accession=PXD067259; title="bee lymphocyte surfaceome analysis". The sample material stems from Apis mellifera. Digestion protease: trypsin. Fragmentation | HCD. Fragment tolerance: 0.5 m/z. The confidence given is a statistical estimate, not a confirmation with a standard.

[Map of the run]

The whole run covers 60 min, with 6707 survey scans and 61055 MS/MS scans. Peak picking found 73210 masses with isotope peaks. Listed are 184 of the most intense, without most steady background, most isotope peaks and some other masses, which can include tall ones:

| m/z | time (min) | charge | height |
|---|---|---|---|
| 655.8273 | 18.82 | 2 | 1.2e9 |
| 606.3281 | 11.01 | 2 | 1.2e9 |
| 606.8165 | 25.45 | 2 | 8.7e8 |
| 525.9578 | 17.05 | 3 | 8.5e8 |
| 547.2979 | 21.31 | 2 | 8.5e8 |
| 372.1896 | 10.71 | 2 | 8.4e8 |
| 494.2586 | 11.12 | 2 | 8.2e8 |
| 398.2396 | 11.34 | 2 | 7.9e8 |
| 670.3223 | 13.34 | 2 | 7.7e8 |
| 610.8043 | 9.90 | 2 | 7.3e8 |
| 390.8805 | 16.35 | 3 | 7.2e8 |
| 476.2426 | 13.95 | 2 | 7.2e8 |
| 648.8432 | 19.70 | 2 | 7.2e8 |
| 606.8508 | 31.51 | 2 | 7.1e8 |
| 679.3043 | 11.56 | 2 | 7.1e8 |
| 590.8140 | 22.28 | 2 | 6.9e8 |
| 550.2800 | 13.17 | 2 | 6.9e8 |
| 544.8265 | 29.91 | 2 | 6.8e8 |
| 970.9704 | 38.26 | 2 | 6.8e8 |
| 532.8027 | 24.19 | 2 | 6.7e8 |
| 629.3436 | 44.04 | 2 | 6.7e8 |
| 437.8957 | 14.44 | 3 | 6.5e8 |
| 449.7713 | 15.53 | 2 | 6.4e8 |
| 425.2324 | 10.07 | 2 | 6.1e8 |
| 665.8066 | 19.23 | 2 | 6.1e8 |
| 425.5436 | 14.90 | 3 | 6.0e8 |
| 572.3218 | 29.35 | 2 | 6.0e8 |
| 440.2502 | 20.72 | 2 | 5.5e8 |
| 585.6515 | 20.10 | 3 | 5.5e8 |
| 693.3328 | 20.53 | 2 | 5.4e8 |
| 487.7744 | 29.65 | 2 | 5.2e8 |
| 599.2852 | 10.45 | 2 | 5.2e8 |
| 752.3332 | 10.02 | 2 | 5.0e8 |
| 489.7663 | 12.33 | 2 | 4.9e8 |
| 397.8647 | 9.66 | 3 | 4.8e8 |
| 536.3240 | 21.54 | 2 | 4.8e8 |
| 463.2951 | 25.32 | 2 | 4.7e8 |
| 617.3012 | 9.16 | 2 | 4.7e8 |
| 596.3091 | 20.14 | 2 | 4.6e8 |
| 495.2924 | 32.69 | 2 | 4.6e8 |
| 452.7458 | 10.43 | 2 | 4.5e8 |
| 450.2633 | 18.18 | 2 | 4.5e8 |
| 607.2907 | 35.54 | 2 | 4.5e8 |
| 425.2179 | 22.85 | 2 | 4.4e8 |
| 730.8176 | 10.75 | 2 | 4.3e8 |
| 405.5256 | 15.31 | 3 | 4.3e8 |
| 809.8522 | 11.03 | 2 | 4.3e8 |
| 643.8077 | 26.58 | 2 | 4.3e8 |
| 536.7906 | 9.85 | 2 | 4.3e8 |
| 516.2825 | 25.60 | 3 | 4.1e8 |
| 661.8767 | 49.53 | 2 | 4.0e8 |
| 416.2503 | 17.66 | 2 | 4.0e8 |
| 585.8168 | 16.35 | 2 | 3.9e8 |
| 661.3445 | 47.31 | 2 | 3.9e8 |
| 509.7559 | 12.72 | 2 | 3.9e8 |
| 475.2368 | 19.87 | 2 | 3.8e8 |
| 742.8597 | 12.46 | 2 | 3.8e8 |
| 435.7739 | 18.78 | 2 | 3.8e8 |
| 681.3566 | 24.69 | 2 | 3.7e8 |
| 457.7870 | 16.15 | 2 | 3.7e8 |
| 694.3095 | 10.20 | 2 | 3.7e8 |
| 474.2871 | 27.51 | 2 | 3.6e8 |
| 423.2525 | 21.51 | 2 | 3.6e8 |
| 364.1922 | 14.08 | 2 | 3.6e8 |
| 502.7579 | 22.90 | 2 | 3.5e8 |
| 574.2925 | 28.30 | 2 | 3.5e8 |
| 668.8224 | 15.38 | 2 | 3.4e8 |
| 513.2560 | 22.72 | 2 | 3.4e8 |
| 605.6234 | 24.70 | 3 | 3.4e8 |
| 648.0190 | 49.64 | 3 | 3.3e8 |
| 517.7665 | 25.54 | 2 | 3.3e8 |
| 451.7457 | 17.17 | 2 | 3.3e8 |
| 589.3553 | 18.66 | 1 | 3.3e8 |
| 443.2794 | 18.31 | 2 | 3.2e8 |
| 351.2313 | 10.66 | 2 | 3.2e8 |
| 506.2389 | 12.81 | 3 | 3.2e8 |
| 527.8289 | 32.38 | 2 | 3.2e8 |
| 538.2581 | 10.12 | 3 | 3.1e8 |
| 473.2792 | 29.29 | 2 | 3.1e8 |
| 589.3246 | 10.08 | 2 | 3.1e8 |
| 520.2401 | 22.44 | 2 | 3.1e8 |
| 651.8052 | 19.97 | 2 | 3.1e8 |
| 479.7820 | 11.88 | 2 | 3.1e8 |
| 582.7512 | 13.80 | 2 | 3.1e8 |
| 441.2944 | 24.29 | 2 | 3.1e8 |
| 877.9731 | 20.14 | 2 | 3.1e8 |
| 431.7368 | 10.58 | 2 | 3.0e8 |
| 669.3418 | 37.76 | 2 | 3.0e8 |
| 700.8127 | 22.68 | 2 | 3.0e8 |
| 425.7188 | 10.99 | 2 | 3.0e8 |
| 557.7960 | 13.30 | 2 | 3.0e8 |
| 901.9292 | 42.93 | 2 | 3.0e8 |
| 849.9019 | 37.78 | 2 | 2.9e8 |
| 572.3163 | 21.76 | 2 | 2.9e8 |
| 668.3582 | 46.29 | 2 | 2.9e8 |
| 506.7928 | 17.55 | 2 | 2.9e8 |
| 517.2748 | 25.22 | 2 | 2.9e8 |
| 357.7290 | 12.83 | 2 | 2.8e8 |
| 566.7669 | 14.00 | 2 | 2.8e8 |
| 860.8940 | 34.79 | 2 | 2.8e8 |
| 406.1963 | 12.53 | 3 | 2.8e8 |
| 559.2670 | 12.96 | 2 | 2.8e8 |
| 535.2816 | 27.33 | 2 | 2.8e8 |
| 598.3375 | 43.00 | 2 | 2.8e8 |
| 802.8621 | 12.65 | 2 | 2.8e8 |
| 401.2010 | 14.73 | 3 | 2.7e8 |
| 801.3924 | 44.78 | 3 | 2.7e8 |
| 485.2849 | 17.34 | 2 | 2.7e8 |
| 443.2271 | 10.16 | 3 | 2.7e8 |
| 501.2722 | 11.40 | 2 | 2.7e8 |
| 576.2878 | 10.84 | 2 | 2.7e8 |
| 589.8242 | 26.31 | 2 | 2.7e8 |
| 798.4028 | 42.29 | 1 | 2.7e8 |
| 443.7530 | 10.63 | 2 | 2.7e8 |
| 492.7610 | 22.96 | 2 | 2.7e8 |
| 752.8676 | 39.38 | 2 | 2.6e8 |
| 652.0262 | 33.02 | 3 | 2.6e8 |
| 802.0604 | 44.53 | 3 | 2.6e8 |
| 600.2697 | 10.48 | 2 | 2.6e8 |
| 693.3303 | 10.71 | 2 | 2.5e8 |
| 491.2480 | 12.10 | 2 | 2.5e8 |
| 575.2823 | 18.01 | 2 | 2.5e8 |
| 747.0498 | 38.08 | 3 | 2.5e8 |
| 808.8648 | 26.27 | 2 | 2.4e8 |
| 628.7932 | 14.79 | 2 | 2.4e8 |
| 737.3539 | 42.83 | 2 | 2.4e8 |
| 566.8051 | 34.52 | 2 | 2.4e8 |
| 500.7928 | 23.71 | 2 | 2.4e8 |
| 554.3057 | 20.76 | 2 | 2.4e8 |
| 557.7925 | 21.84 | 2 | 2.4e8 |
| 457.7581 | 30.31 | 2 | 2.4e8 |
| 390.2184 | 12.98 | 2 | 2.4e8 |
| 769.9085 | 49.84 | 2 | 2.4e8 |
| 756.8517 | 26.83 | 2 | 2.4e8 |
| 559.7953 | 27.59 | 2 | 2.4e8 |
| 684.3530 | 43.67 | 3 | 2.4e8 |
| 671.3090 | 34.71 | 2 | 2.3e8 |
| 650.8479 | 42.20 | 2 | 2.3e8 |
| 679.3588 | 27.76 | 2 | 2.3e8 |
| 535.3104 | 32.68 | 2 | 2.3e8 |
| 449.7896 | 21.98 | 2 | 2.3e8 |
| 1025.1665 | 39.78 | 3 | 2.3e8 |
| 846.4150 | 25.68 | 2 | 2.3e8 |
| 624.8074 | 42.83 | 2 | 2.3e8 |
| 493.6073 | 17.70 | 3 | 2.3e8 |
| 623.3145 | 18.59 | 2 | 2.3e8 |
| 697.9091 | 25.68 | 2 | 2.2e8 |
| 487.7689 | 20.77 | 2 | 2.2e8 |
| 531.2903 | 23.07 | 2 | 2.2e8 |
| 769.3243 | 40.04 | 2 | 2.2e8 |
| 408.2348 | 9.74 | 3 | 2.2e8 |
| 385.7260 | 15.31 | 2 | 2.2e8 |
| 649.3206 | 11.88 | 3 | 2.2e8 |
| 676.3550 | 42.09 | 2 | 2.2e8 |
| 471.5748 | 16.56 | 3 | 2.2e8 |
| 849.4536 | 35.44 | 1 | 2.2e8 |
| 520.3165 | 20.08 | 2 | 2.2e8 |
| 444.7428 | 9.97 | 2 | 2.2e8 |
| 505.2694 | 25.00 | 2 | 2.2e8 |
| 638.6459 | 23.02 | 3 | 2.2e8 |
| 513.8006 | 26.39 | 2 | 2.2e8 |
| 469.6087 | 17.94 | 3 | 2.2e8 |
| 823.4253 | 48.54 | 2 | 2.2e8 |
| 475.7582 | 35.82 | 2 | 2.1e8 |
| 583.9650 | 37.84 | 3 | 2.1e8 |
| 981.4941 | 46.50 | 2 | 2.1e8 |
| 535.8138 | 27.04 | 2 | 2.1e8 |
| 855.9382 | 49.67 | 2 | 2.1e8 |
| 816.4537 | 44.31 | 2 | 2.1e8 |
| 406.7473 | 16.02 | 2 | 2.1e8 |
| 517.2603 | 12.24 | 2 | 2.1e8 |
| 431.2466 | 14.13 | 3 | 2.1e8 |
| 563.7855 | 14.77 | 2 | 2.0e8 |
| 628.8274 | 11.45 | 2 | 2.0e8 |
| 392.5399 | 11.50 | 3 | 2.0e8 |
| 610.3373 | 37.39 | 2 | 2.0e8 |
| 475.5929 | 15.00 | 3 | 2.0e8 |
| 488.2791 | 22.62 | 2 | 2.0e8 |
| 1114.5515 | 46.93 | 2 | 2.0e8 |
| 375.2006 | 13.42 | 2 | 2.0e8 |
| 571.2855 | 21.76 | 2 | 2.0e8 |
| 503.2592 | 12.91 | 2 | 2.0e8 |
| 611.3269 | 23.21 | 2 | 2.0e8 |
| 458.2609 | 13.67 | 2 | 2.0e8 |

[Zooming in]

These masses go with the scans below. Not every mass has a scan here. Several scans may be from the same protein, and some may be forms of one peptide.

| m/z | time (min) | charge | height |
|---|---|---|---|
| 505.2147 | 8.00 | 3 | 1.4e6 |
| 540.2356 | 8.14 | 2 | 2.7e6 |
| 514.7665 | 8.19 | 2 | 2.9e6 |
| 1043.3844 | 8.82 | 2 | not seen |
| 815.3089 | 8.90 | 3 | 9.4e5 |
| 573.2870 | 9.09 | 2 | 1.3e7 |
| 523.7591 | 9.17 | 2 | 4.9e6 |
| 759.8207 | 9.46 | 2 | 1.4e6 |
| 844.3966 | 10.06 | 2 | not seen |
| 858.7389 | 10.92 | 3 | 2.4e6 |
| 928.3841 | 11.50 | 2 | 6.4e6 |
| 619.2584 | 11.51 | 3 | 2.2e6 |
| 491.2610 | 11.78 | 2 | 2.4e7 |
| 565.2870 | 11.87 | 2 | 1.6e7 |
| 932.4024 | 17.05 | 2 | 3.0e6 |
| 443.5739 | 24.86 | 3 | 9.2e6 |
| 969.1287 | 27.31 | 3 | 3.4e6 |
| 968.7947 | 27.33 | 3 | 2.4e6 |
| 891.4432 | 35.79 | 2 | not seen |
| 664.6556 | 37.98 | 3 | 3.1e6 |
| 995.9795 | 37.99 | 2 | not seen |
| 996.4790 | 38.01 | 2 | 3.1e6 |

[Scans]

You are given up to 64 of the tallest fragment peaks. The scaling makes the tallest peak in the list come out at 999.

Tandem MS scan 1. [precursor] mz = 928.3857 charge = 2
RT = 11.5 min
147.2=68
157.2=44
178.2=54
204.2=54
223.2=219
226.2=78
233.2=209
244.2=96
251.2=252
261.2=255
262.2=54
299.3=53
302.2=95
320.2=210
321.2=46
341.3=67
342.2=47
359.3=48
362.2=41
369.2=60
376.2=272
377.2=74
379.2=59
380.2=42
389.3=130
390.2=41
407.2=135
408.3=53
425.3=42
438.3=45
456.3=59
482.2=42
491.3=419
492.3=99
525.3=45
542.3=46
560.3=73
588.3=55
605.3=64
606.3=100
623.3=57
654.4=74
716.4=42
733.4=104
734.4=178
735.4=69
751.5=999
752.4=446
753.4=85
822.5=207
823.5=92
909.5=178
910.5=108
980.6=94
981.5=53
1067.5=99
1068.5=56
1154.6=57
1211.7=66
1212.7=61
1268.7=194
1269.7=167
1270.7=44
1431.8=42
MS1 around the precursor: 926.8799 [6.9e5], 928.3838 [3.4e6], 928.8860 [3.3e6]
Matched peaks: 147.2: y1 +K, 261.2: y2 +N, 376.2: y3 +D, 491.3: y4 +D, 654.4: y5 +Y, 751.5: y6 +P, 822.5: y7 +A, 909.5: y8 +S, 980.6: y9 +A, 1067.5: y10 +S, 1154.6: y11 +S, 1211.7: y12 +G, 606.3: y12^2, 1268.7: y13 +G, 1431.8: y14 +Y, 716.4: y14^2, 251.2: b2 +YS, 425.3: b4 +SS, 588.3: b5 +Y, 244.2: y2-NH3, 359.3: y3-NH3, 733.4: y6-H2O, 734.4: y6-NH3, 525.3: y10-H2O^2, 233.2: b2-H2O, 320.2: b3-H2O, 407.2: b4-H2O, 223.2: a2, 560.3: a5, 377.2: y3 isotope, 492.3: y4 isotope, 735.4: y6-NH3 isotope, 752.4: y6 isotope, 823.5: y7 isotope, 910.5: y8 isotope, 981.5: y9 isotope, 1068.5: y10 isotope, 1212.7: y12 isotope, 1269.7: y13 isotope
Peptide: YSSSYGGSSASAPYDDNK (0.99)

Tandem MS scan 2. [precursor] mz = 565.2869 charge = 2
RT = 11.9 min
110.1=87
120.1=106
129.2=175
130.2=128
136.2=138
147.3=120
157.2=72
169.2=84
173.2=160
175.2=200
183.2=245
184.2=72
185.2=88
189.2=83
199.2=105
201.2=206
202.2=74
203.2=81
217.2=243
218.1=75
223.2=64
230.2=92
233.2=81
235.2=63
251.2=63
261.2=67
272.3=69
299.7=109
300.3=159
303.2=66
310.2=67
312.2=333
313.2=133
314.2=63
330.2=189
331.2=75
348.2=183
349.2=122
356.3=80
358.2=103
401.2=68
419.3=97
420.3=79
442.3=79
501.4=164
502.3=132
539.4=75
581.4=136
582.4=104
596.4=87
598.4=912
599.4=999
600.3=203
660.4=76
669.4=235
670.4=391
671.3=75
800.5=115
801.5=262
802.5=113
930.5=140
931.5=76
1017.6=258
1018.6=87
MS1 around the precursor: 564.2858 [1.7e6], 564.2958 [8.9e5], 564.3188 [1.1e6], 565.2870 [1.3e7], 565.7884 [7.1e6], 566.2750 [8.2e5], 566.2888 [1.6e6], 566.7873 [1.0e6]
Matched peaks: 175.2: y1 +R, 303.2: y2 +Q, 501.4: y4 +PT, 598.4: y5 +P, 299.7: y5^2, 669.4: y6 +A, 800.5: y7 +M, 201.2: b2 +IS, 330.2: b3 +E, 157.2: y1-H2O, 581.4: y5-NH3, 183.2: b2-H2O, 312.2: b3-H2O, 173.2: a2
Peptide: ISEMAPPTQR (0.99)

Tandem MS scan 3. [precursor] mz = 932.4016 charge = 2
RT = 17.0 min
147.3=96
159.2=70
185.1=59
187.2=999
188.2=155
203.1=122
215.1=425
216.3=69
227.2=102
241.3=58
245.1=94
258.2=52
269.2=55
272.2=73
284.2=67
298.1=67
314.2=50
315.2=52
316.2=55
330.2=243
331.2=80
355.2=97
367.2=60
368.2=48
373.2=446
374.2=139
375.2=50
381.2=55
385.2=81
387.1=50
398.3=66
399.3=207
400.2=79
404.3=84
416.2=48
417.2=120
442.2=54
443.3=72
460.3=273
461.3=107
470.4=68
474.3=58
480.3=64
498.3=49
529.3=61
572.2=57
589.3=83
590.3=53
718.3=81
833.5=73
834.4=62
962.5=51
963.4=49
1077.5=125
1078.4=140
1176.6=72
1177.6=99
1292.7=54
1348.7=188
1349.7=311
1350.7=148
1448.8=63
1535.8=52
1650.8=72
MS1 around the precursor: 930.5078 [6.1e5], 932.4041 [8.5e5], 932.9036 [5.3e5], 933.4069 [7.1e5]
Matched peaks: 147.3: y1 +K, 373.2: y3 +PE, 460.3: y4 +S, 589.3: y5 +E, 718.3: y6 +E, 833.5: y7 +D, 962.5: y8 +E, 1077.5: y9 +D, 1176.6: y10 +V, 1348.7: y12 +GD, 215.1: b2 +TL, 330.2: b3 +D, 417.2: b4 +S, 258.2: y2-H2O, 355.2: y3-H2O, 442.2: y4-H2O, 443.3: y4-NH3, 572.2: y5-NH3, 399.3: b4-H2O, 498.3: b5-H2O, 187.2: a2, 374.2: y3 isotope, 461.3: y4 isotope
Peptide: TLDSVGDVDEDEESPEK (0.99)

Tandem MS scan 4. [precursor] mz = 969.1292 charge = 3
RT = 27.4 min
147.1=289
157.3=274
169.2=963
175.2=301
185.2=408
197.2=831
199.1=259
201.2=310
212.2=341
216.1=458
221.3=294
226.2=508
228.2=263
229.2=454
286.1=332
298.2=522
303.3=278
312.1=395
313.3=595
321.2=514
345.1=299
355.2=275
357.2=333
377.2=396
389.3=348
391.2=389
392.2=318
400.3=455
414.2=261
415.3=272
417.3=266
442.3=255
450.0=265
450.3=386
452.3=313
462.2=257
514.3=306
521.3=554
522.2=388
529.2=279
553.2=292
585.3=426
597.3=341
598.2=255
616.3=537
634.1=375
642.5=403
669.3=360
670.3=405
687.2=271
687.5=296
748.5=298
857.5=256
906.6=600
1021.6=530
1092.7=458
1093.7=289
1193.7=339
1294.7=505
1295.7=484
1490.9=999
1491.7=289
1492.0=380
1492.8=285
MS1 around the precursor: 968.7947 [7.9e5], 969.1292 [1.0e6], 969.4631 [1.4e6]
Matched peaks: 147.1: y1 +K, 321.2: y3 +SS, 450.3: y4 +E, 521.3: y5 +A, 748.5: y7 +NI, 906.6: y9 +GT, 1021.6: y10 +D, 1092.7: y11 +A, 1193.7: y12 +T, 597.3: y12^2, 1294.7: y13 +T, 1490.9: y15 +PV, 185.2: b2 +SP, 286.1: b3 +T, 400.3: b4 +N, 616.3: b6 +SE, 687.5: b7 +A, 303.3: y3-H2O, 1093.7: y11 isotope, 1295.7: y13 isotope, 1491.7: y15 isotope
Peptide: SPTNSEAPSTNNTLPVTTADGTNIAESSK via the M+1 peak (0.98)

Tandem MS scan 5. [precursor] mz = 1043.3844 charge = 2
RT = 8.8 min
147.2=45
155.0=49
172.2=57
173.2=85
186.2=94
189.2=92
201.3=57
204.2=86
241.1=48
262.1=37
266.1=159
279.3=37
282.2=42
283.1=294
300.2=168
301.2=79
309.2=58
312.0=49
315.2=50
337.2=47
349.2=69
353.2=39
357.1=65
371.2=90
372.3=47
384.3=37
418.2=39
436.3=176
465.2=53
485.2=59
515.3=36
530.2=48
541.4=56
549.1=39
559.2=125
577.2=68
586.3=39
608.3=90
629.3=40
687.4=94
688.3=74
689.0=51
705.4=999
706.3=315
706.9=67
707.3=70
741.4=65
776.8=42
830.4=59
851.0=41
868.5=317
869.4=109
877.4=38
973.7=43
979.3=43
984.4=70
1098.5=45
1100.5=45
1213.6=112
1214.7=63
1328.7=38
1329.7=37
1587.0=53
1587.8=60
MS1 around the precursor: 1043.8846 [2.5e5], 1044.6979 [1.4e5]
Matched peaks: 147.2: y1 +K, 262.1: y2 +D, 349.2: y3 +S, 436.3: y4 +S, 608.3: y6 +GD, 705.4: y7 +P, 868.5: y8 +Y, 1098.5: y10 +DD, 1213.6: y11 +D, 1328.7: y12 +D, 172.2: b2 +NG, 300.2: b3 +Q, 371.2: b4 +A, 629.3: b6 +EE, 418.2: y4-H2O, 687.4: y7-H2O, 155.0: b2-NH3, 282.2: b3-H2O, 283.1: b3-NH3, 353.2: b4-H2O, 741.4: b7-NH3, 706.3: y7 isotope, 869.4: y8 isotope, 1214.7: y11 isotope, 1329.7: y12 isotope
Peptide: NGQAEEEDDDDYPGDSSDK (0.99)

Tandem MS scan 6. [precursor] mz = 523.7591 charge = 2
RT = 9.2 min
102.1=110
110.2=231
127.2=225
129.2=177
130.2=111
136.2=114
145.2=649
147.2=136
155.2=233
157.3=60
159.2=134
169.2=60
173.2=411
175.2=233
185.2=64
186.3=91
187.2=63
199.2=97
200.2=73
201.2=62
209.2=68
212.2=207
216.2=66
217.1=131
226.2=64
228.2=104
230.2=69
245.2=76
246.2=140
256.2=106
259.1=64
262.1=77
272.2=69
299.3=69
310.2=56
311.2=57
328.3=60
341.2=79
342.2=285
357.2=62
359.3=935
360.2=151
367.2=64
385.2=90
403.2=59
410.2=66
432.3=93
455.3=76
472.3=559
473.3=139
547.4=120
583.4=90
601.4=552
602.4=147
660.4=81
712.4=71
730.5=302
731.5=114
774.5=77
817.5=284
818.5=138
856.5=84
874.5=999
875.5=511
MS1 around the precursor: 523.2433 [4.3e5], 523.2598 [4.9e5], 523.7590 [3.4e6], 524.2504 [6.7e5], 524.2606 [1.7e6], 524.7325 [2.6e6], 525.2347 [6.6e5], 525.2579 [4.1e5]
Matched peaks: 175.2: y1 +R, 262.1: y2 +S, 359.3: y3 +P, 472.3: y4 +L, 601.4: y5 +E, 730.5: y6 +E, 817.5: y7 +S, 874.5: y8 +G, 173.2: b2 +AT, 230.2: b3 +G, 157.3: y1-H2O, 245.2: y2-NH3, 341.2: y3-H2O, 342.2: y3-NH3, 455.3: y4-NH3, 583.4: y5-H2O, 712.4: y6-H2O, 856.5: y8-H2O, 155.2: b2-H2O, 212.2: b3-H2O, 299.3: b4-H2O, 145.2: a2, 660.4: a7, 360.2: y3 isotope, 473.3: y4 isotope, 602.4: y5 isotope, 731.5: y6 isotope, 818.5: y7 isotope, 875.5: y8 isotope
Peptide: ATGSEELPSR (0.99)

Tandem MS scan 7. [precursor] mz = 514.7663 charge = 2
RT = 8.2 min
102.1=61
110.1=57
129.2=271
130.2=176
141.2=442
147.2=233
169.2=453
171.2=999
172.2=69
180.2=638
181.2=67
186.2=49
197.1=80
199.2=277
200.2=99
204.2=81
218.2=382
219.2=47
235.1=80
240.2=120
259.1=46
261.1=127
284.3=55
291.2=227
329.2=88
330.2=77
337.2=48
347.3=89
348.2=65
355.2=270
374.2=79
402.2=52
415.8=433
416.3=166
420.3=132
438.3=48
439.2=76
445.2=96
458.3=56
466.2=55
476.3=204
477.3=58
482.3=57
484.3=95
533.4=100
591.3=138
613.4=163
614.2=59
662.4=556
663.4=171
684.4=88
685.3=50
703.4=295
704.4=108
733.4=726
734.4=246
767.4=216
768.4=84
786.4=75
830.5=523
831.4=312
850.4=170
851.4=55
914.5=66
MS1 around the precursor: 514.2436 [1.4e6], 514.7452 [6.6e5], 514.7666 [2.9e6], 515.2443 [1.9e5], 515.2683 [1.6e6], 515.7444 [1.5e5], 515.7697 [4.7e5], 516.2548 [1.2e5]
Matched peaks: 147.2: y1 +K, 218.2: y2 +A, 347.3: y3 +E, 476.3: y4 +E, 591.3: y5 +D, 662.4: y6 +A, 733.4: y7 +A, 830.5: y8 +P, 415.8: y8^2, 199.2: b2 +VV, 438.3: b5 +PAA, 129.2: y1-H2O, 329.2: y3-H2O, 458.3: y4-H2O, 420.3: b5-H2O, 171.2: a2, 477.3: y4 isotope, 663.4: y6 isotope, 734.4: y7 isotope, 831.4: y8 isotope
Peptide: VVPAADEEAK (0.99)

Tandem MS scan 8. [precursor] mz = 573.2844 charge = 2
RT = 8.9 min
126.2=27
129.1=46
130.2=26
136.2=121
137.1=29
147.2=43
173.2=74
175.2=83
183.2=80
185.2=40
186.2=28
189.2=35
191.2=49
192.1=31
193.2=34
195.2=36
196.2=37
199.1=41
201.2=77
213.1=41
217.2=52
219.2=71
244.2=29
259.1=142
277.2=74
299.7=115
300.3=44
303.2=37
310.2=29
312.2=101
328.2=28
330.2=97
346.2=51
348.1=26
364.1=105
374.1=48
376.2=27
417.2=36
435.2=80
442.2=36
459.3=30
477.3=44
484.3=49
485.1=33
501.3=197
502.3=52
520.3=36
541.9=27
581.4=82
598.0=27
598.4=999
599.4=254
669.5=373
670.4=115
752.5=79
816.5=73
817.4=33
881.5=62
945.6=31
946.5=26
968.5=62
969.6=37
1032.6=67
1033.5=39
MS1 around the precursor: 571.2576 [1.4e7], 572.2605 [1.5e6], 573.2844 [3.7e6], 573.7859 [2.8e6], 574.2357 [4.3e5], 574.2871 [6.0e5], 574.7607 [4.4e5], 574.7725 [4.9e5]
Against scan 2, the neutral mass is about 16.00 Da heavier. The peaks in common include scan 2's b2, b3, y1, y2, y4, y5, y5^2 and y6. Shifted by that mass: that scan's y7 to 816.5.
Matched peaks: 175.2: y1 +R, 303.2: y2 +Q, 501.3: y4 +PT, 598.4: y5 +P, 299.7: y5^2, 669.5: y6 +A, 816.5: y7 +M(ox), 945.6: y8 +E, 1032.6: y9 +S, 201.2: b2 +IS, 330.2: b3 +E, 477.3: b4 +M(ox), 581.4: y5-NH3, 183.2: b2-H2O, 312.2: b3-H2O, 459.3: b4-H2O, 173.2: a2, 520.3: a5, 502.3: y4 isotope, 599.4: y5 isotope, 670.4: y6 isotope, 817.4: y7 isotope, 1033.5: y9 isotope
Peptide: ISEM(ox)APPTQR (0.99)

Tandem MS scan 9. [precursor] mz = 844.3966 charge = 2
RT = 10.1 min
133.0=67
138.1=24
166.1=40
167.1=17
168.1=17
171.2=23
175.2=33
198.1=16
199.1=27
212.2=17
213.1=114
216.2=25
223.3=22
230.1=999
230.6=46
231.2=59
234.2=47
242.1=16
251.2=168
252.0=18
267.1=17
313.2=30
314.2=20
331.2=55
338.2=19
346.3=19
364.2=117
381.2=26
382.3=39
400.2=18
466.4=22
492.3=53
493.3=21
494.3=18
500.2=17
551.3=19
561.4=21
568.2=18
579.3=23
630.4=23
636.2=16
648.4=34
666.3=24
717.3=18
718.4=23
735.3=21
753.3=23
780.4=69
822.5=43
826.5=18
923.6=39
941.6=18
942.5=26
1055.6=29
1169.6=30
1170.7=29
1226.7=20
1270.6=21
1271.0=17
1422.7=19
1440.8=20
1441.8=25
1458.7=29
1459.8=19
Matched peaks: 133.0: y1 +N, 230.1: y2 +P, 331.2: y3 +T, 251.2: b2 +IH, 364.2: b3 +L, 492.3: b4 +Q, 579.3: b5 +S, 666.3: b6 +S, 753.3: b7 +S, 1055.6: b10 +STN, 1169.6: b11 +N, 1270.6: b12 +T, 1458.7: b14 +ST, 213.1: y2-NH3, 313.2: y3-H2O, 346.3: b3-H2O, 561.4: b5-H2O, 648.4: b6-H2O, 735.3: b7-H2O, 822.5: b8-H2O, 923.6: b9-H2O, 1441.8: b14-NH3, 223.3: a2, 493.3: b4 isotope, 1459.8: b14 isotope
Peptide: IHLQSSSSTNNTSTPN (0.99)

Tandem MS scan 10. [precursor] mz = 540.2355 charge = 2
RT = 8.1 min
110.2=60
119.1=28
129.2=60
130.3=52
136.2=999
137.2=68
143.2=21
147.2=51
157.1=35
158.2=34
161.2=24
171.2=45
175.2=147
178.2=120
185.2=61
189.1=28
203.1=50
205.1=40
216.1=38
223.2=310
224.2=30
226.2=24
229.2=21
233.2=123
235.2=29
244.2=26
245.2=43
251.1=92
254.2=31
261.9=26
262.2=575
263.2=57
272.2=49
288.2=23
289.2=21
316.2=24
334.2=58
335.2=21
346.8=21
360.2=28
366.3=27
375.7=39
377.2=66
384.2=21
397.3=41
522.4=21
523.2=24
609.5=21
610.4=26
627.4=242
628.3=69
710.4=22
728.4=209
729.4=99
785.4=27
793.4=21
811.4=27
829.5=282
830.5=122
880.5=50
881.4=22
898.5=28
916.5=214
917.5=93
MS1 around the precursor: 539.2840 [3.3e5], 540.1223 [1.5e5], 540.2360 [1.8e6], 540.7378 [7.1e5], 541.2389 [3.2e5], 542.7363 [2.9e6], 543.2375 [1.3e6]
Matched peaks: 175.2: y1 +R, 262.2: y2 +S, 377.2: y3 +D, 627.4: y5 +SY, 728.4: y6 +T, 829.5: y7 +T, 916.5: y8 +S, 251.1: b2 +YS, 157.1: y1-H2O, 244.2: y2-H2O, 245.2: y2-NH3, 360.2: y3-NH3, 610.4: y5-NH3, 710.4: y6-H2O, 811.4: y7-H2O, 898.5: y8-H2O, 233.2: b2-H2O, 334.2: b3-H2O, 223.2: a2, 628.3: y5 isotope, 729.4: y6 isotope, 830.5: y7 isotope, 917.5: y8 isotope
Peptide: YSTTSYDSR (0.99)

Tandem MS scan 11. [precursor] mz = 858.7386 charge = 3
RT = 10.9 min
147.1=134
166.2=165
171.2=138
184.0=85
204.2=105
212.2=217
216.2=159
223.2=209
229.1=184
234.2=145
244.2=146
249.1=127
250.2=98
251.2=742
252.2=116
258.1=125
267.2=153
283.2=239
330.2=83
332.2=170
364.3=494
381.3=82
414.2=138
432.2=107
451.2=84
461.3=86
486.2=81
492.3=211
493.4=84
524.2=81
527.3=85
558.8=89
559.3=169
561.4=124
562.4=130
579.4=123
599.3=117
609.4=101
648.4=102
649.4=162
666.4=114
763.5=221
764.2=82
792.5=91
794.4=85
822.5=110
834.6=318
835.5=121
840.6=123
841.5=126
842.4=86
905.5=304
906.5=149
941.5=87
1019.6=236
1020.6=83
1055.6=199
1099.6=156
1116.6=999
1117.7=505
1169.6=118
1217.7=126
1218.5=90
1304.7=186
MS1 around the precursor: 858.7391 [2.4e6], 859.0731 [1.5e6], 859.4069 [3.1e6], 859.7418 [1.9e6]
Relative to scan 9, the neutral mass is about 886.42 Da heavier. The peaks in common include scan 9's b2, b3, b4, b5, b6, b10 and b11. Shifted by that mass: that scan's y1 to 1019.6 (y10 here), y2 to 1116.6 (y11 here), y3 to 1217.7 (y12 here).
Matched peaks: 147.1: y1 +K, 332.2: y3 +NA, 461.3: y4 +E, 562.4: y5 +T, 649.4: y6 +S, 763.5: y7 +N, 834.6: y8 +A, 905.5: y9 +A, 1019.6: y10 +N, 1116.6: y11 +P, 1217.7: y12 +T, 609.4: y12^2, 1304.7: y13 +S, 251.2: b2 +IH, 364.3: b3 +L, 492.3: b4 +Q, 579.4: b5 +S, 666.4: b6 +S, 840.6: b8 +SS, 941.5: b9 +T, 1055.6: b10 +N, 1169.6: b11 +N, 1099.6: y11-NH3, 561.4: b5-H2O, 822.5: b8-H2O, 223.2: a2, 493.4: b4 isotope, 1020.6: y10 isotope, 1117.7: y11 isotope, 1218.5: y12 isotope
Peptide: IHLQSSSSTNNTSTPNAANSTENAK (0.99)

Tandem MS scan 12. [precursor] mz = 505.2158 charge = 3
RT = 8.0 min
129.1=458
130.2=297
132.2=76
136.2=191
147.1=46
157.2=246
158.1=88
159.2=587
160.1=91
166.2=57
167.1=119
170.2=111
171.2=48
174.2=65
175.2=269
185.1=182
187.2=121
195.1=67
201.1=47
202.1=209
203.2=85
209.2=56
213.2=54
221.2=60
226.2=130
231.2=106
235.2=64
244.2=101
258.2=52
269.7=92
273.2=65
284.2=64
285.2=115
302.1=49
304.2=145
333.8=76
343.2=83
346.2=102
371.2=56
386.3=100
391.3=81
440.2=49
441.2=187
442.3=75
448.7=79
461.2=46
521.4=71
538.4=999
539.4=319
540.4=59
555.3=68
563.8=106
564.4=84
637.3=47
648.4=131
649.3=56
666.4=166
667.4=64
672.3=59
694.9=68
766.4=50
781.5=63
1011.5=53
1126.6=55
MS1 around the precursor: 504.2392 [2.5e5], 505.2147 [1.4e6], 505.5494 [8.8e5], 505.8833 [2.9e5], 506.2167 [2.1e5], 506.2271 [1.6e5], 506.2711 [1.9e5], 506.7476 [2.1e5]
Matched peaks: 175.2: y1 +R, 304.2: y2 +E, 441.2: y3 +H, 221.2: y3^2, 538.4: y4 +P, 269.7: y4^2, 666.4: y5 +K, 333.8: y5^2, 781.5: y6 +D, 391.3: y6^2, 448.7: y7^2 +D, 1011.5: y8 +D, 1126.6: y9 +D, 563.8: y9^2, 202.1: b2 +SN, 157.2: y1-H2O, 521.4: y4-NH3, 185.1: b2-NH3, 371.2: b3-NH3, 174.2: a2, 648.4: y5-H2O or y10-NH3^2, 159.2: imm. W, 442.3: y3 isotope, 539.4: y4 isotope, 667.4: y5 isotope
Peptide: SNWDDDDKPHER (0.99)

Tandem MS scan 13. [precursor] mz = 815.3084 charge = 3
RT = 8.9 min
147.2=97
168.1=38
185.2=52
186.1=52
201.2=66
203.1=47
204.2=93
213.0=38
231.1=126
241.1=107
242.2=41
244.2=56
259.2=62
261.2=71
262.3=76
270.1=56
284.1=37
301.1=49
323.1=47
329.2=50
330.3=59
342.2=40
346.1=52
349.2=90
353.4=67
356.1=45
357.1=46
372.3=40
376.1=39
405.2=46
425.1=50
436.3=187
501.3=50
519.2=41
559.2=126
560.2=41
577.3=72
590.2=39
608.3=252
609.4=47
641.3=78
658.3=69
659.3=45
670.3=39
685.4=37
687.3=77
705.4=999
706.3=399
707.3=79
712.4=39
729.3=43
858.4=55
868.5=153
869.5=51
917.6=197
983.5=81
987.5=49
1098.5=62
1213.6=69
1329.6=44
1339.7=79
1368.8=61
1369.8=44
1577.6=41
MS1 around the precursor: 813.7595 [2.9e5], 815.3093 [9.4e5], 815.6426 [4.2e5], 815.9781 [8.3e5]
Compared with scan 5, this peptide measures about 358.15 Da heavier. Recurring here: scan 5's y1, y2, y3, y4, y6, y7 and y8. Moved by the same mass: scan 5's b3 to 658.3 (b6 here), b6 to 987.5 (b9 here).
Matched peaks: 147.2: y1 +K, 262.3: y2 +D, 349.2: y3 +S, 436.3: y4 +S, 608.3: y6 +GD, 705.4: y7 +P, 353.4: y7^2, 868.5: y8 +Y, 983.5: y9 +D, 231.1: b2 +DN(deam), 658.3: b6, 987.5: b9 +AEE, 244.2: y2-H2O, 590.2: y6-H2O, 687.3: y7-H2O, 213.0: b2-H2O, 342.2: b3-NH3, 641.3: b6-NH3, 712.4: b7-NH3, 203.1: a2, 609.4: y6 isotope, 706.3: y7 isotope, 869.5: y8 isotope
Peptide: DN(deam)KNGQAEEEDDDDYPGDSSDK (0.80); alternatively DNKN(deam)GQAEEEDDDDYPGDSSDK (0.15)
These differ only in where the modification sits.

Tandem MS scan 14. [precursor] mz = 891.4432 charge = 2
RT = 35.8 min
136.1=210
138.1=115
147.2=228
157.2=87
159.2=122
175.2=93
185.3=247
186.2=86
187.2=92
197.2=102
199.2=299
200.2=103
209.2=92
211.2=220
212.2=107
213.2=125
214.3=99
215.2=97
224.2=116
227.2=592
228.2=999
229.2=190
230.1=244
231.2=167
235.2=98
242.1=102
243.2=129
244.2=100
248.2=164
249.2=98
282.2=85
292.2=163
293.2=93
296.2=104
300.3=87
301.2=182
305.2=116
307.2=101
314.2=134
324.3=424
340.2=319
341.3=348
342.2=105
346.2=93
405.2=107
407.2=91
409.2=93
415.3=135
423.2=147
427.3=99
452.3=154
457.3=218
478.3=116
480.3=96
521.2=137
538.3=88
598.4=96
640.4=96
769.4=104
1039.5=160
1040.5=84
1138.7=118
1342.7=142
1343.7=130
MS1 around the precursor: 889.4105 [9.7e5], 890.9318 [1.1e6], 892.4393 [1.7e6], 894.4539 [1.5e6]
Matched peaks: 147.2: y1 +K, 305.2: y3 +SA, 452.3: y4 +F, 769.4: y7 +TSE, 1342.7: y12, 228.2: b2 +VQ, 341.3: b3 +I, 640.4: b6 +VSL, 211.2: b2-NH3, 324.3: b3-NH3, 423.2: b4-NH3, 1343.7: y12 isotope
Peptide: VQIVSLDEETSEFSAK (0.99)

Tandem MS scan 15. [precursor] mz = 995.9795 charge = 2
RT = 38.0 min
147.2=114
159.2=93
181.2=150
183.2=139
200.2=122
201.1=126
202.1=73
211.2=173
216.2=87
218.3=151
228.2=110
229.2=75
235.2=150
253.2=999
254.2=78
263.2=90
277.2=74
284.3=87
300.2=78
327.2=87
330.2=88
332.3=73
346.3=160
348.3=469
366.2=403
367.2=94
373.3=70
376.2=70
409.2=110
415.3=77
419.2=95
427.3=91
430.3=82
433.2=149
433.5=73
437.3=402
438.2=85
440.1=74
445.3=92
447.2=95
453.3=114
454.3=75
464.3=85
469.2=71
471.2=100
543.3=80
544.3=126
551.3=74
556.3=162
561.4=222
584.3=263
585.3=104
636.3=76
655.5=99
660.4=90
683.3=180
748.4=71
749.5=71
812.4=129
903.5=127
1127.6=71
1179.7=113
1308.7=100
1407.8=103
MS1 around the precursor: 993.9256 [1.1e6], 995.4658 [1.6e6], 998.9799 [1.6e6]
Matched peaks: 147.2: y1 +K, 218.3: y2 +A, 346.3: y4 +GA, 433.2: y5 +S, 561.4: y6 +Q, 660.4: y7 +V, 903.5: y9 +NE, 1179.7: y11 +FE, 1308.7: y12 +E, 1407.8: y13 +V, 253.2: b2 +HD, 366.2: b3 +I, 437.3: b4 +A, 584.3: b5 +F, 683.3: b6 +V, 812.4: b7 +E, 200.2: y2-H2O, 201.1: y2-NH3, 415.3: y5-H2O, 543.3: y6-H2O, 544.3: y6-NH3, 235.2: b2-H2O, 348.3: b3-H2O, 419.2: b4-H2O, 556.3: a5, 655.5: a6, 367.2: b3 isotope, 438.2: b4 isotope, 585.3: b5 isotope
Peptide: HDIAFVEFENEVQSGAAK (0.99)

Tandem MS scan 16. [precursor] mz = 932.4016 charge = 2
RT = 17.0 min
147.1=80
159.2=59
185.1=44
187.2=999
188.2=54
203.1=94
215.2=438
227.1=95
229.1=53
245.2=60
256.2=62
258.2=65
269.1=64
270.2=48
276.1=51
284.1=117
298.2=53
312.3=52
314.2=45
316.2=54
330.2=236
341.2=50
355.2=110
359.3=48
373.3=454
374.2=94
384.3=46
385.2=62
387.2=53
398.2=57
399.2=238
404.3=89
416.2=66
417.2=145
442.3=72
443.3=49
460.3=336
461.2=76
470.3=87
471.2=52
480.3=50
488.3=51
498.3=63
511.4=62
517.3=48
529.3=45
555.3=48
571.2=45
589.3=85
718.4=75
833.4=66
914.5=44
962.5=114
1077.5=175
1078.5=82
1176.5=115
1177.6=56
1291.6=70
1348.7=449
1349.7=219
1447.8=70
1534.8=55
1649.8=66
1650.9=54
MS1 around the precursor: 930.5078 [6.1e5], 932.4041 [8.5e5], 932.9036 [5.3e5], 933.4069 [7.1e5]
Same precursor as scan 3 and at about the same time. Recurring here: that scan's y4, y5, y6, y7, y8, y9, y10 and y12.
Matched peaks: 147.1: y1 +K, 276.1: y2 +E, 373.3: y3 +P, 460.3: y4 +S, 589.3: y5 +E, 718.4: y6 +E, 833.4: y7 +D, 962.5: y8 +E, 1077.5: y9 +D, 1176.5: y10 +V, 1291.6: y11 +D, 1348.7: y12 +G, 1447.8: y13 +V, 1534.8: y14 +S, 1649.8: y15 +D, 215.2: b2 +TL, 330.2: b3 +D, 417.2: b4 +S, 258.2: y2-H2O, 355.2: y3-H2O, 442.3: y4-H2O, 571.2: y5-H2O, 312.3: b3-H2O, 399.2: b4-H2O, 498.3: b5-H2O, 555.3: b6-H2O, 187.2: a2, 488.3: a5, 374.2: y3 isotope, 461.2: y4 isotope, 1078.5: y9 isotope, 1177.6: y10 isotope, 1349.7: y12 isotope, 1650.9: y15 isotope
Peptide: TLDSVGDVDEDEESPEK (0.99)

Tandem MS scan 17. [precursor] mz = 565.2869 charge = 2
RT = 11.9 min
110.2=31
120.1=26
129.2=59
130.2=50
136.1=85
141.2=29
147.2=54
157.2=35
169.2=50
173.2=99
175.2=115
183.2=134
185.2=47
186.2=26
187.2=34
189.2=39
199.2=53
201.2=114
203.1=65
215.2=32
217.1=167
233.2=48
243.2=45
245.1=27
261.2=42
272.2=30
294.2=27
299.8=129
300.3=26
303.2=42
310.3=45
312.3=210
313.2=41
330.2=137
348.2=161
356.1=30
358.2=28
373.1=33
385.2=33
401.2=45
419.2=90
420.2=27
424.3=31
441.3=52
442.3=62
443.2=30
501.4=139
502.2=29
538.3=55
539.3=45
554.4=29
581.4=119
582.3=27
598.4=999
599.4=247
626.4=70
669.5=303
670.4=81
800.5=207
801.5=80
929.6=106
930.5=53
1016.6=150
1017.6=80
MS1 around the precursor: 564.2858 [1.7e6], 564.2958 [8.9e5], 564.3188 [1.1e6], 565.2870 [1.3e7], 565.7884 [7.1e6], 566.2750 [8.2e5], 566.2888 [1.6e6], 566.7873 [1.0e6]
The same precursor as scan 2 and at about the same time. The peaks in common include that scan's b3, y1, y2, y4, y5, y5^2, y6 and y7.
Matched peaks: 175.2: y1 +R, 303.2: y2 +Q, 501.4: y4 +PT, 598.4: y5 +P, 299.8: y5^2, 669.5: y6 +A, 800.5: y7 +M, 929.6: y8 +E, 1016.6: y9 +S, 201.2: b2 +IS, 330.2: b3 +E, 157.2: y1-H2O, 581.4: y5-NH3, 183.2: b2-H2O, 312.3: b3-H2O, 173.2: a2, 502.2: y4 isotope, 582.3: y5-NH3 isotope, 599.4: y5 isotope, 670.4: y6 isotope, 801.5: y7 isotope, 930.5: y8 isotope, 1017.6: y9 isotope
Peptide: ISEMAPPTQR (0.99)

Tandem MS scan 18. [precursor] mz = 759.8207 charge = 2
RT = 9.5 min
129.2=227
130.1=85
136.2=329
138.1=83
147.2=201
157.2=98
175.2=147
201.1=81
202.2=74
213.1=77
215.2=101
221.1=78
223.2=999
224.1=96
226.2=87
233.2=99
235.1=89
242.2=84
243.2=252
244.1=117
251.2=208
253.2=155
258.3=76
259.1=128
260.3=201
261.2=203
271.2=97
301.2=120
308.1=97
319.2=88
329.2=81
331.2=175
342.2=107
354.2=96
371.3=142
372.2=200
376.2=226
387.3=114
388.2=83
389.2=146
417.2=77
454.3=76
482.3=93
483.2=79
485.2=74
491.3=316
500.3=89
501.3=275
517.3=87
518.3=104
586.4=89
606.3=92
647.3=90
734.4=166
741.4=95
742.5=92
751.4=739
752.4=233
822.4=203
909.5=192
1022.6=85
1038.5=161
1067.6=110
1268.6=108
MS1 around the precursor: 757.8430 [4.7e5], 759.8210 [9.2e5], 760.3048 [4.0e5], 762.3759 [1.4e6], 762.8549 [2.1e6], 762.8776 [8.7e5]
Against scan 1, the neutral mass is about 337.13 Da lighter. Shared peaks include that scan's y2, y3, y4, y7, y8, y10, y12^2 and y13. Moved by the same mass: scan 1's b5 to 251.2 (b2 here).
Matched peaks: 147.2: y1 +K, 261.2: y2 +N, 376.2: y3 +D, 491.3: y4 +D, 822.4: y7 +APY, 909.5: y8 +S, 1067.6: y10 +SA, 606.3: y12^2 +GS, 1268.6: y13 +G, 251.2: b2 +SY, 308.1: b3 +G, 129.2: y1-H2O, 243.2: y2-H2O, 734.4: y6-NH3, 233.2: b2-H2O, 223.2: a2, 136.2: imm. Y
Peptide: SYGGSSASAPYDDNK (0.99)

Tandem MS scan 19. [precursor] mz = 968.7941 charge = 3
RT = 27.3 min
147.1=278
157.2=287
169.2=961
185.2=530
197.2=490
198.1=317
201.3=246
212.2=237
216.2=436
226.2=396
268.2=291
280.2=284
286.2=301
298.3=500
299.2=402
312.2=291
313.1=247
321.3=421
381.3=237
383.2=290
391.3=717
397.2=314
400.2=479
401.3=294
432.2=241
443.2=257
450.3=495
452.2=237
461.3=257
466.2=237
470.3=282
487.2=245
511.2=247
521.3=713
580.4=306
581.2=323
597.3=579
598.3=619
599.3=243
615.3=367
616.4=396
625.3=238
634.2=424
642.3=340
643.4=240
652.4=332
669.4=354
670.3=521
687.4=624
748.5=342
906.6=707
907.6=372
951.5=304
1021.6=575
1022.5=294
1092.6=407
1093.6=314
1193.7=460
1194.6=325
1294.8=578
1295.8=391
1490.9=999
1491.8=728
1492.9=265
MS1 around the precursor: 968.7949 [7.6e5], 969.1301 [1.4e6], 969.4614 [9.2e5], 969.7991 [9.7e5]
Matched peaks: 147.1: y1 +K, 321.3: y3 +SS, 450.3: y4 +E, 521.3: y5 +A, 748.5: y7 +NI, 906.6: y9 +GT, 1021.6: y10 +D, 511.2: y10^2, 1092.6: y11 +A, 1193.7: y12 +T, 1294.8: y13 +T, 1490.9: y15 +PV, 185.2: b2 +SP, 286.2: b3 +T, 400.2: b4 +N, 487.2: b5 +S, 616.4: b6 +E, 687.4: b7 +A, 432.2: y4-H2O, 268.2: b3-H2O, 383.2: b4-NH3, 470.3: b5-NH3, 598.3: b6-H2O, 669.4: b7-H2O, 670.3: b7-NH3, 157.2: a2, 599.3: b6-H2O isotope, 907.6: y9 isotope, 1022.5: y10 isotope, 1093.6: y11 isotope, 1194.6: y12 isotope, 1295.8: y13 isotope, 1491.8: y15 isotope
Peptide: SPTNSEAPSTNNTLPVTTADGTNIAESSK (0.99)

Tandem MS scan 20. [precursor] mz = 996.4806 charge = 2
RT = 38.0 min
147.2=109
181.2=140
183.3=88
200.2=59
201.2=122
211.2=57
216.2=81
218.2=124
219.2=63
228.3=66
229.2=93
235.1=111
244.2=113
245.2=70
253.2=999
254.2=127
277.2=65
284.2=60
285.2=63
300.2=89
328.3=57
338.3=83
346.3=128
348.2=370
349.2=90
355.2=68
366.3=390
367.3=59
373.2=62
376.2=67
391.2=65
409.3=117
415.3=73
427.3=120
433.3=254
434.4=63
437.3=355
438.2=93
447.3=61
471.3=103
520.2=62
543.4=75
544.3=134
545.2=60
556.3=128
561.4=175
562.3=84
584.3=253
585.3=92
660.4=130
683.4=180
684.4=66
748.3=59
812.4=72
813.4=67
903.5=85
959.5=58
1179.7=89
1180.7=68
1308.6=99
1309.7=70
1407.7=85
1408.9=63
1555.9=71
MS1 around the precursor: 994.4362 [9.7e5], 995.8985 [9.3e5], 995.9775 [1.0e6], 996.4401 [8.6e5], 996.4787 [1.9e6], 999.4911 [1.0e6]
Matched peaks: 147.2: y1 +K, 218.2: y2 +A, 346.3: y4 +GA, 433.3: y5 +S, 561.4: y6 +Q, 660.4: y7 +V, 903.5: y9 +NE, 1179.7: y11 +FE, 1308.6: y12 +E, 1407.7: y13 +V, 253.2: b2 +HD, 366.3: b3 +I, 437.3: b4 +A, 584.3: b5 +F, 683.4: b6 +V, 812.4: b7 +E, 959.5: b8 +F, 200.2: y2-H2O, 201.2: y2-NH3, 328.3: y4-H2O, 415.3: y5-H2O, 543.4: y6-H2O, 544.3: y6-NH3, 235.1: b2-H2O, 348.2: b3-H2O, 338.3: a3, 409.3: a4, 556.3: a5, 367.3: b3 isotope, 434.4: y5 isotope, 438.2: b4 isotope, 545.2: y6-NH3 isotope, 562.3: y6 isotope, 585.3: b5 isotope, 684.4: b6 isotope, 1180.7: y11 isotope, 1309.7: y12 isotope, 1408.9: y13 isotope
Peptide: HDIAFVEFENEVQSGAAK via the M+1 peak (0.99)

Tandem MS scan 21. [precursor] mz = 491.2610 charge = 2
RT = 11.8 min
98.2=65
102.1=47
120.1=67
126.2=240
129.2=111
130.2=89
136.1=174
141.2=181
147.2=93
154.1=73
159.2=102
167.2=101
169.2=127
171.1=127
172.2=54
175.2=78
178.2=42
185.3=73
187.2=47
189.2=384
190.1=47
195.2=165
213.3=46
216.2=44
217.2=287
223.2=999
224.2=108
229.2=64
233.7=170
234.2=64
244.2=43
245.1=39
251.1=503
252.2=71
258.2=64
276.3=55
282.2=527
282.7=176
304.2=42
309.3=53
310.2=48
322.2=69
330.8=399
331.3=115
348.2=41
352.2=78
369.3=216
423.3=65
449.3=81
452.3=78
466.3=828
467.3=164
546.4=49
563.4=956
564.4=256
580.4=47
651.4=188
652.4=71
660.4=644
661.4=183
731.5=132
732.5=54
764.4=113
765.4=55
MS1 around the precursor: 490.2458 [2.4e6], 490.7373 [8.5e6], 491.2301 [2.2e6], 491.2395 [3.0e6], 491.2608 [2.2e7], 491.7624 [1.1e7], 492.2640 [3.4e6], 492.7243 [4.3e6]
Matched peaks: 175.2: y1 +R, 369.3: y3 +PP, 466.3: y4 +P, 233.7: y4^2, 563.4: y5 +P, 282.2: y5^2, 660.4: y6 +P, 330.8: y6^2, 731.5: y7 +A, 251.1: b2 +SY, 322.2: b3 +A, 352.2: y3-NH3, 449.3: y4-NH3, 546.4: y5-NH3, 304.2: b3-H2O, 223.2: a2, 136.1: imm. Y, 467.3: y4 isotope, 564.4: y5 isotope, 661.4: y6 isotope, 732.5: y7 isotope
Peptide: SYAPPPPPR (0.99)

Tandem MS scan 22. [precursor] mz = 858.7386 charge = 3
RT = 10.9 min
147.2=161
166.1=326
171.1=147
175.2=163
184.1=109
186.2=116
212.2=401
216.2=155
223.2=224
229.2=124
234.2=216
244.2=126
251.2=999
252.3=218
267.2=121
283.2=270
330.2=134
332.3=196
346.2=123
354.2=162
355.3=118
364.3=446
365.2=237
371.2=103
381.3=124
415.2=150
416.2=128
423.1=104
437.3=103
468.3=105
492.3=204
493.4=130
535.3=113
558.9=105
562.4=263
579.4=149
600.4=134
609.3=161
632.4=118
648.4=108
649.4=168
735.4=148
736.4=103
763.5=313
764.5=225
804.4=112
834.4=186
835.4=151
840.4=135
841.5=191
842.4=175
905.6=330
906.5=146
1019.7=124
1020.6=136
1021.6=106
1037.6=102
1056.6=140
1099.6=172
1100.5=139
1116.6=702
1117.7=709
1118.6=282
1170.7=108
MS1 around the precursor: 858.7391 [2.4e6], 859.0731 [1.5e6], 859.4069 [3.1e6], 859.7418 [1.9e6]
The same precursor as scan 11 and at about the same time. Recurring here: scan 11's y5, y6, y7, y8, y9, y10, y11 and y12^2.
Matched peaks: 147.2: y1 +K, 332.3: y3 +NA, 562.4: y5 +TE, 649.4: y6 +S, 763.5: y7 +N, 834.4: y8 +A, 905.6: y9 +A, 1019.7: y10 +N, 1116.6: y11 +P, 558.9: y11^2, 609.3: y12^2 +T, 251.2: b2 +IH, 364.3: b3 +L, 492.3: b4 +Q, 579.4: b5 +S, 840.4: b8 +SSS, 632.4: y6-NH3, 1099.6: y11-NH3, 735.4: b7-H2O, 1037.6: b10-H2O, 223.2: a2, 1100.5: y11-NH3 isotope
Peptide: IHLQSSSSTNNTSTPNAANSTENAK (0.99)

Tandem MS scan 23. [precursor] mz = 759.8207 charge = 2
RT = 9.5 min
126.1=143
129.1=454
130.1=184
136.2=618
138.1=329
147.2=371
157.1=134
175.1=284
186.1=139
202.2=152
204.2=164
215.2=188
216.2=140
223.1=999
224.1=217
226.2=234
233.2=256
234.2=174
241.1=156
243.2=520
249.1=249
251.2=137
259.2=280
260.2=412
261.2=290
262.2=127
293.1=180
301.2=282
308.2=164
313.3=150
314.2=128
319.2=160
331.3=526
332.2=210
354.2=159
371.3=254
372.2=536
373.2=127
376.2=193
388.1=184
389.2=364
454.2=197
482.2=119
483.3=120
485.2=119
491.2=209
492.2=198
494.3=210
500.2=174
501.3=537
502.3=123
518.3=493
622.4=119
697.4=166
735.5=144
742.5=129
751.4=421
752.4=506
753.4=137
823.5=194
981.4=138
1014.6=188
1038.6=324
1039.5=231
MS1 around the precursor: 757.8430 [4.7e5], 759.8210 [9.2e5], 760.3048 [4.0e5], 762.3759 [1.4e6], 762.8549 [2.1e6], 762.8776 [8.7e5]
Same precursor as scan 18 and at about the same time. The peaks in common include that scan's b2, b3, y1, y3 and y4.
Matched peaks: 147.2: y1 +K, 376.2: y3 +DN, 491.2: y4 +D, 251.2: b2 +SY, 308.2: b3 +G, 697.4: b8, 129.1: y1-H2O, 243.2: y2-H2O, 233.2: b2-H2O, 223.1: a2, 136.2: imm. Y
Peptide: SYGGSSASAPYDDNK (0.99)

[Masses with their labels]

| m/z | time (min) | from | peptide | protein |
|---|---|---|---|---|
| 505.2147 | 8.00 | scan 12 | SNWDDDDKPHER | Uncharacterized protein DDB_G0283697 isoform X1 (A0A7M7L7Z4) |
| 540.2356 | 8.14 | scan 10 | YSTTSYDSR | Uncharacterized protein DDB_G0283697 isoform X1 (A0A7M7L7Z4) |
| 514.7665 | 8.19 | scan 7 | VVPAADEEAK | Snf |
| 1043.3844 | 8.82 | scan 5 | NGQAEEEDDDDYPGDSSDK | Uncharacterized protein DDB_G0283697 isoform X1 (A0A7M7L7Z4) |
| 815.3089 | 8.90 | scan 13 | DN(deam)KNGQAEEEDDDDYPGDSSDK (site uncertain) | Uncharacterized protein DDB_G0283697 isoform X1 (A0A7M7L7Z4) |
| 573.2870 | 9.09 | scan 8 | ISEM(ox)APPTQR | Uncharacterized protein DDB_G0283697 isoform X1 (A0A7M7L7Z4) |
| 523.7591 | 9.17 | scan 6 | ATGSEELPSR | Uncharacterized protein DDB_G0283697 isoform X1 (A0A7M7L7Z4) |
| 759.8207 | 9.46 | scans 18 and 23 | SYGGSSASAPYDDNK | Uncharacterized protein DDB_G0283697 isoform X1 (A0A7M7L7Z4) |
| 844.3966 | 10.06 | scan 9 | IHLQSSSSTNNTSTPN | Uncharacterized protein DDB_G0283697 isoform X1 (A0A7M7L7Z4) |
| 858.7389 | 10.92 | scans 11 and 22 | IHLQSSSSTNNTSTPNAANSTENAK | Uncharacterized protein DDB_G0283697 isoform X1 (A0A7M7L7Z4) |
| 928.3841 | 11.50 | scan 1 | YSSSYGGSSASAPYDDNK | Uncharacterized protein DDB_G0283697 isoform X1 (A0A7M7L7Z4) |
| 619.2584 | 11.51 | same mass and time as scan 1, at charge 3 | YSSSYGGSSASAPYDDNK | Uncharacterized protein DDB_G0283697 isoform X1 (A0A7M7L7Z4) |
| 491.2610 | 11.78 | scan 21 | SYAPPPPPR | Uncharacterized protein DDB_G0283697 isoform X1 (A0A7M7L7Z4) |
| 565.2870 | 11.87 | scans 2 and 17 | ISEMAPPTQR | Uncharacterized protein DDB_G0283697 isoform X1 (A0A7M7L7Z4) |
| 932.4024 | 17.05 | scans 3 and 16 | TLDSVGDVDEDEESPEK | Uncharacterized protein DDB_G0283697 isoform X1 (A0A7M7L7Z4) |
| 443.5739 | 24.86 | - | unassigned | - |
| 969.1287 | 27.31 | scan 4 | SPTNSEAPSTNNTLPVTTADGTNIAESSK via the M+1 peak | Uncharacterized protein DDB_G0283697 isoform X1 (A0A7M7L7Z4) |
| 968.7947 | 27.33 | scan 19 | SPTNSEAPSTNNTLPVTTADGTNIAESSK | Uncharacterized protein DDB_G0283697 isoform X1 (A0A7M7L7Z4) |
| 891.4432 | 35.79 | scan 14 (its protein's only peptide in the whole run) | VQIVSLDEETSEFSAK | DDB1- and CUL4-associated factor 7 (A0A7M7R7A3) (rests on one peptide) |
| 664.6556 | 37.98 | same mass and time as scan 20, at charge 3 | HDIAFVEFENEVQSGAAK via the M+1 peak | Snf |
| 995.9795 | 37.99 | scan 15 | HDIAFVEFENEVQSGAAK | Snf |
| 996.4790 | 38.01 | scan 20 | HDIAFVEFENEVQSGAAK via the M+1 peak | Snf |

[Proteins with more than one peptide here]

- Scans 1, 2, 3, 4, 5, 6, 8, 9, 10, 11, 12, 13, 16, 17, 18, 19, 21, 22 and 23: 13 peptides of Uncharacterized protein DDB_G0283697 isoform X1 (LOC725524, A0A7M7L7Z4). These scans cover residues 70-78, 143-160, 192-210, 334-345, 417-426, 597-613, 697-750 and 766-787 of its 863 residues.
- Scans 7, 15 and 20: 2 peptides of U1 small nuclear ribonucleoprotein A (Snf, A0A7M6UD80). These scans cover residues 108-117 and 193-210 of its 231 residues.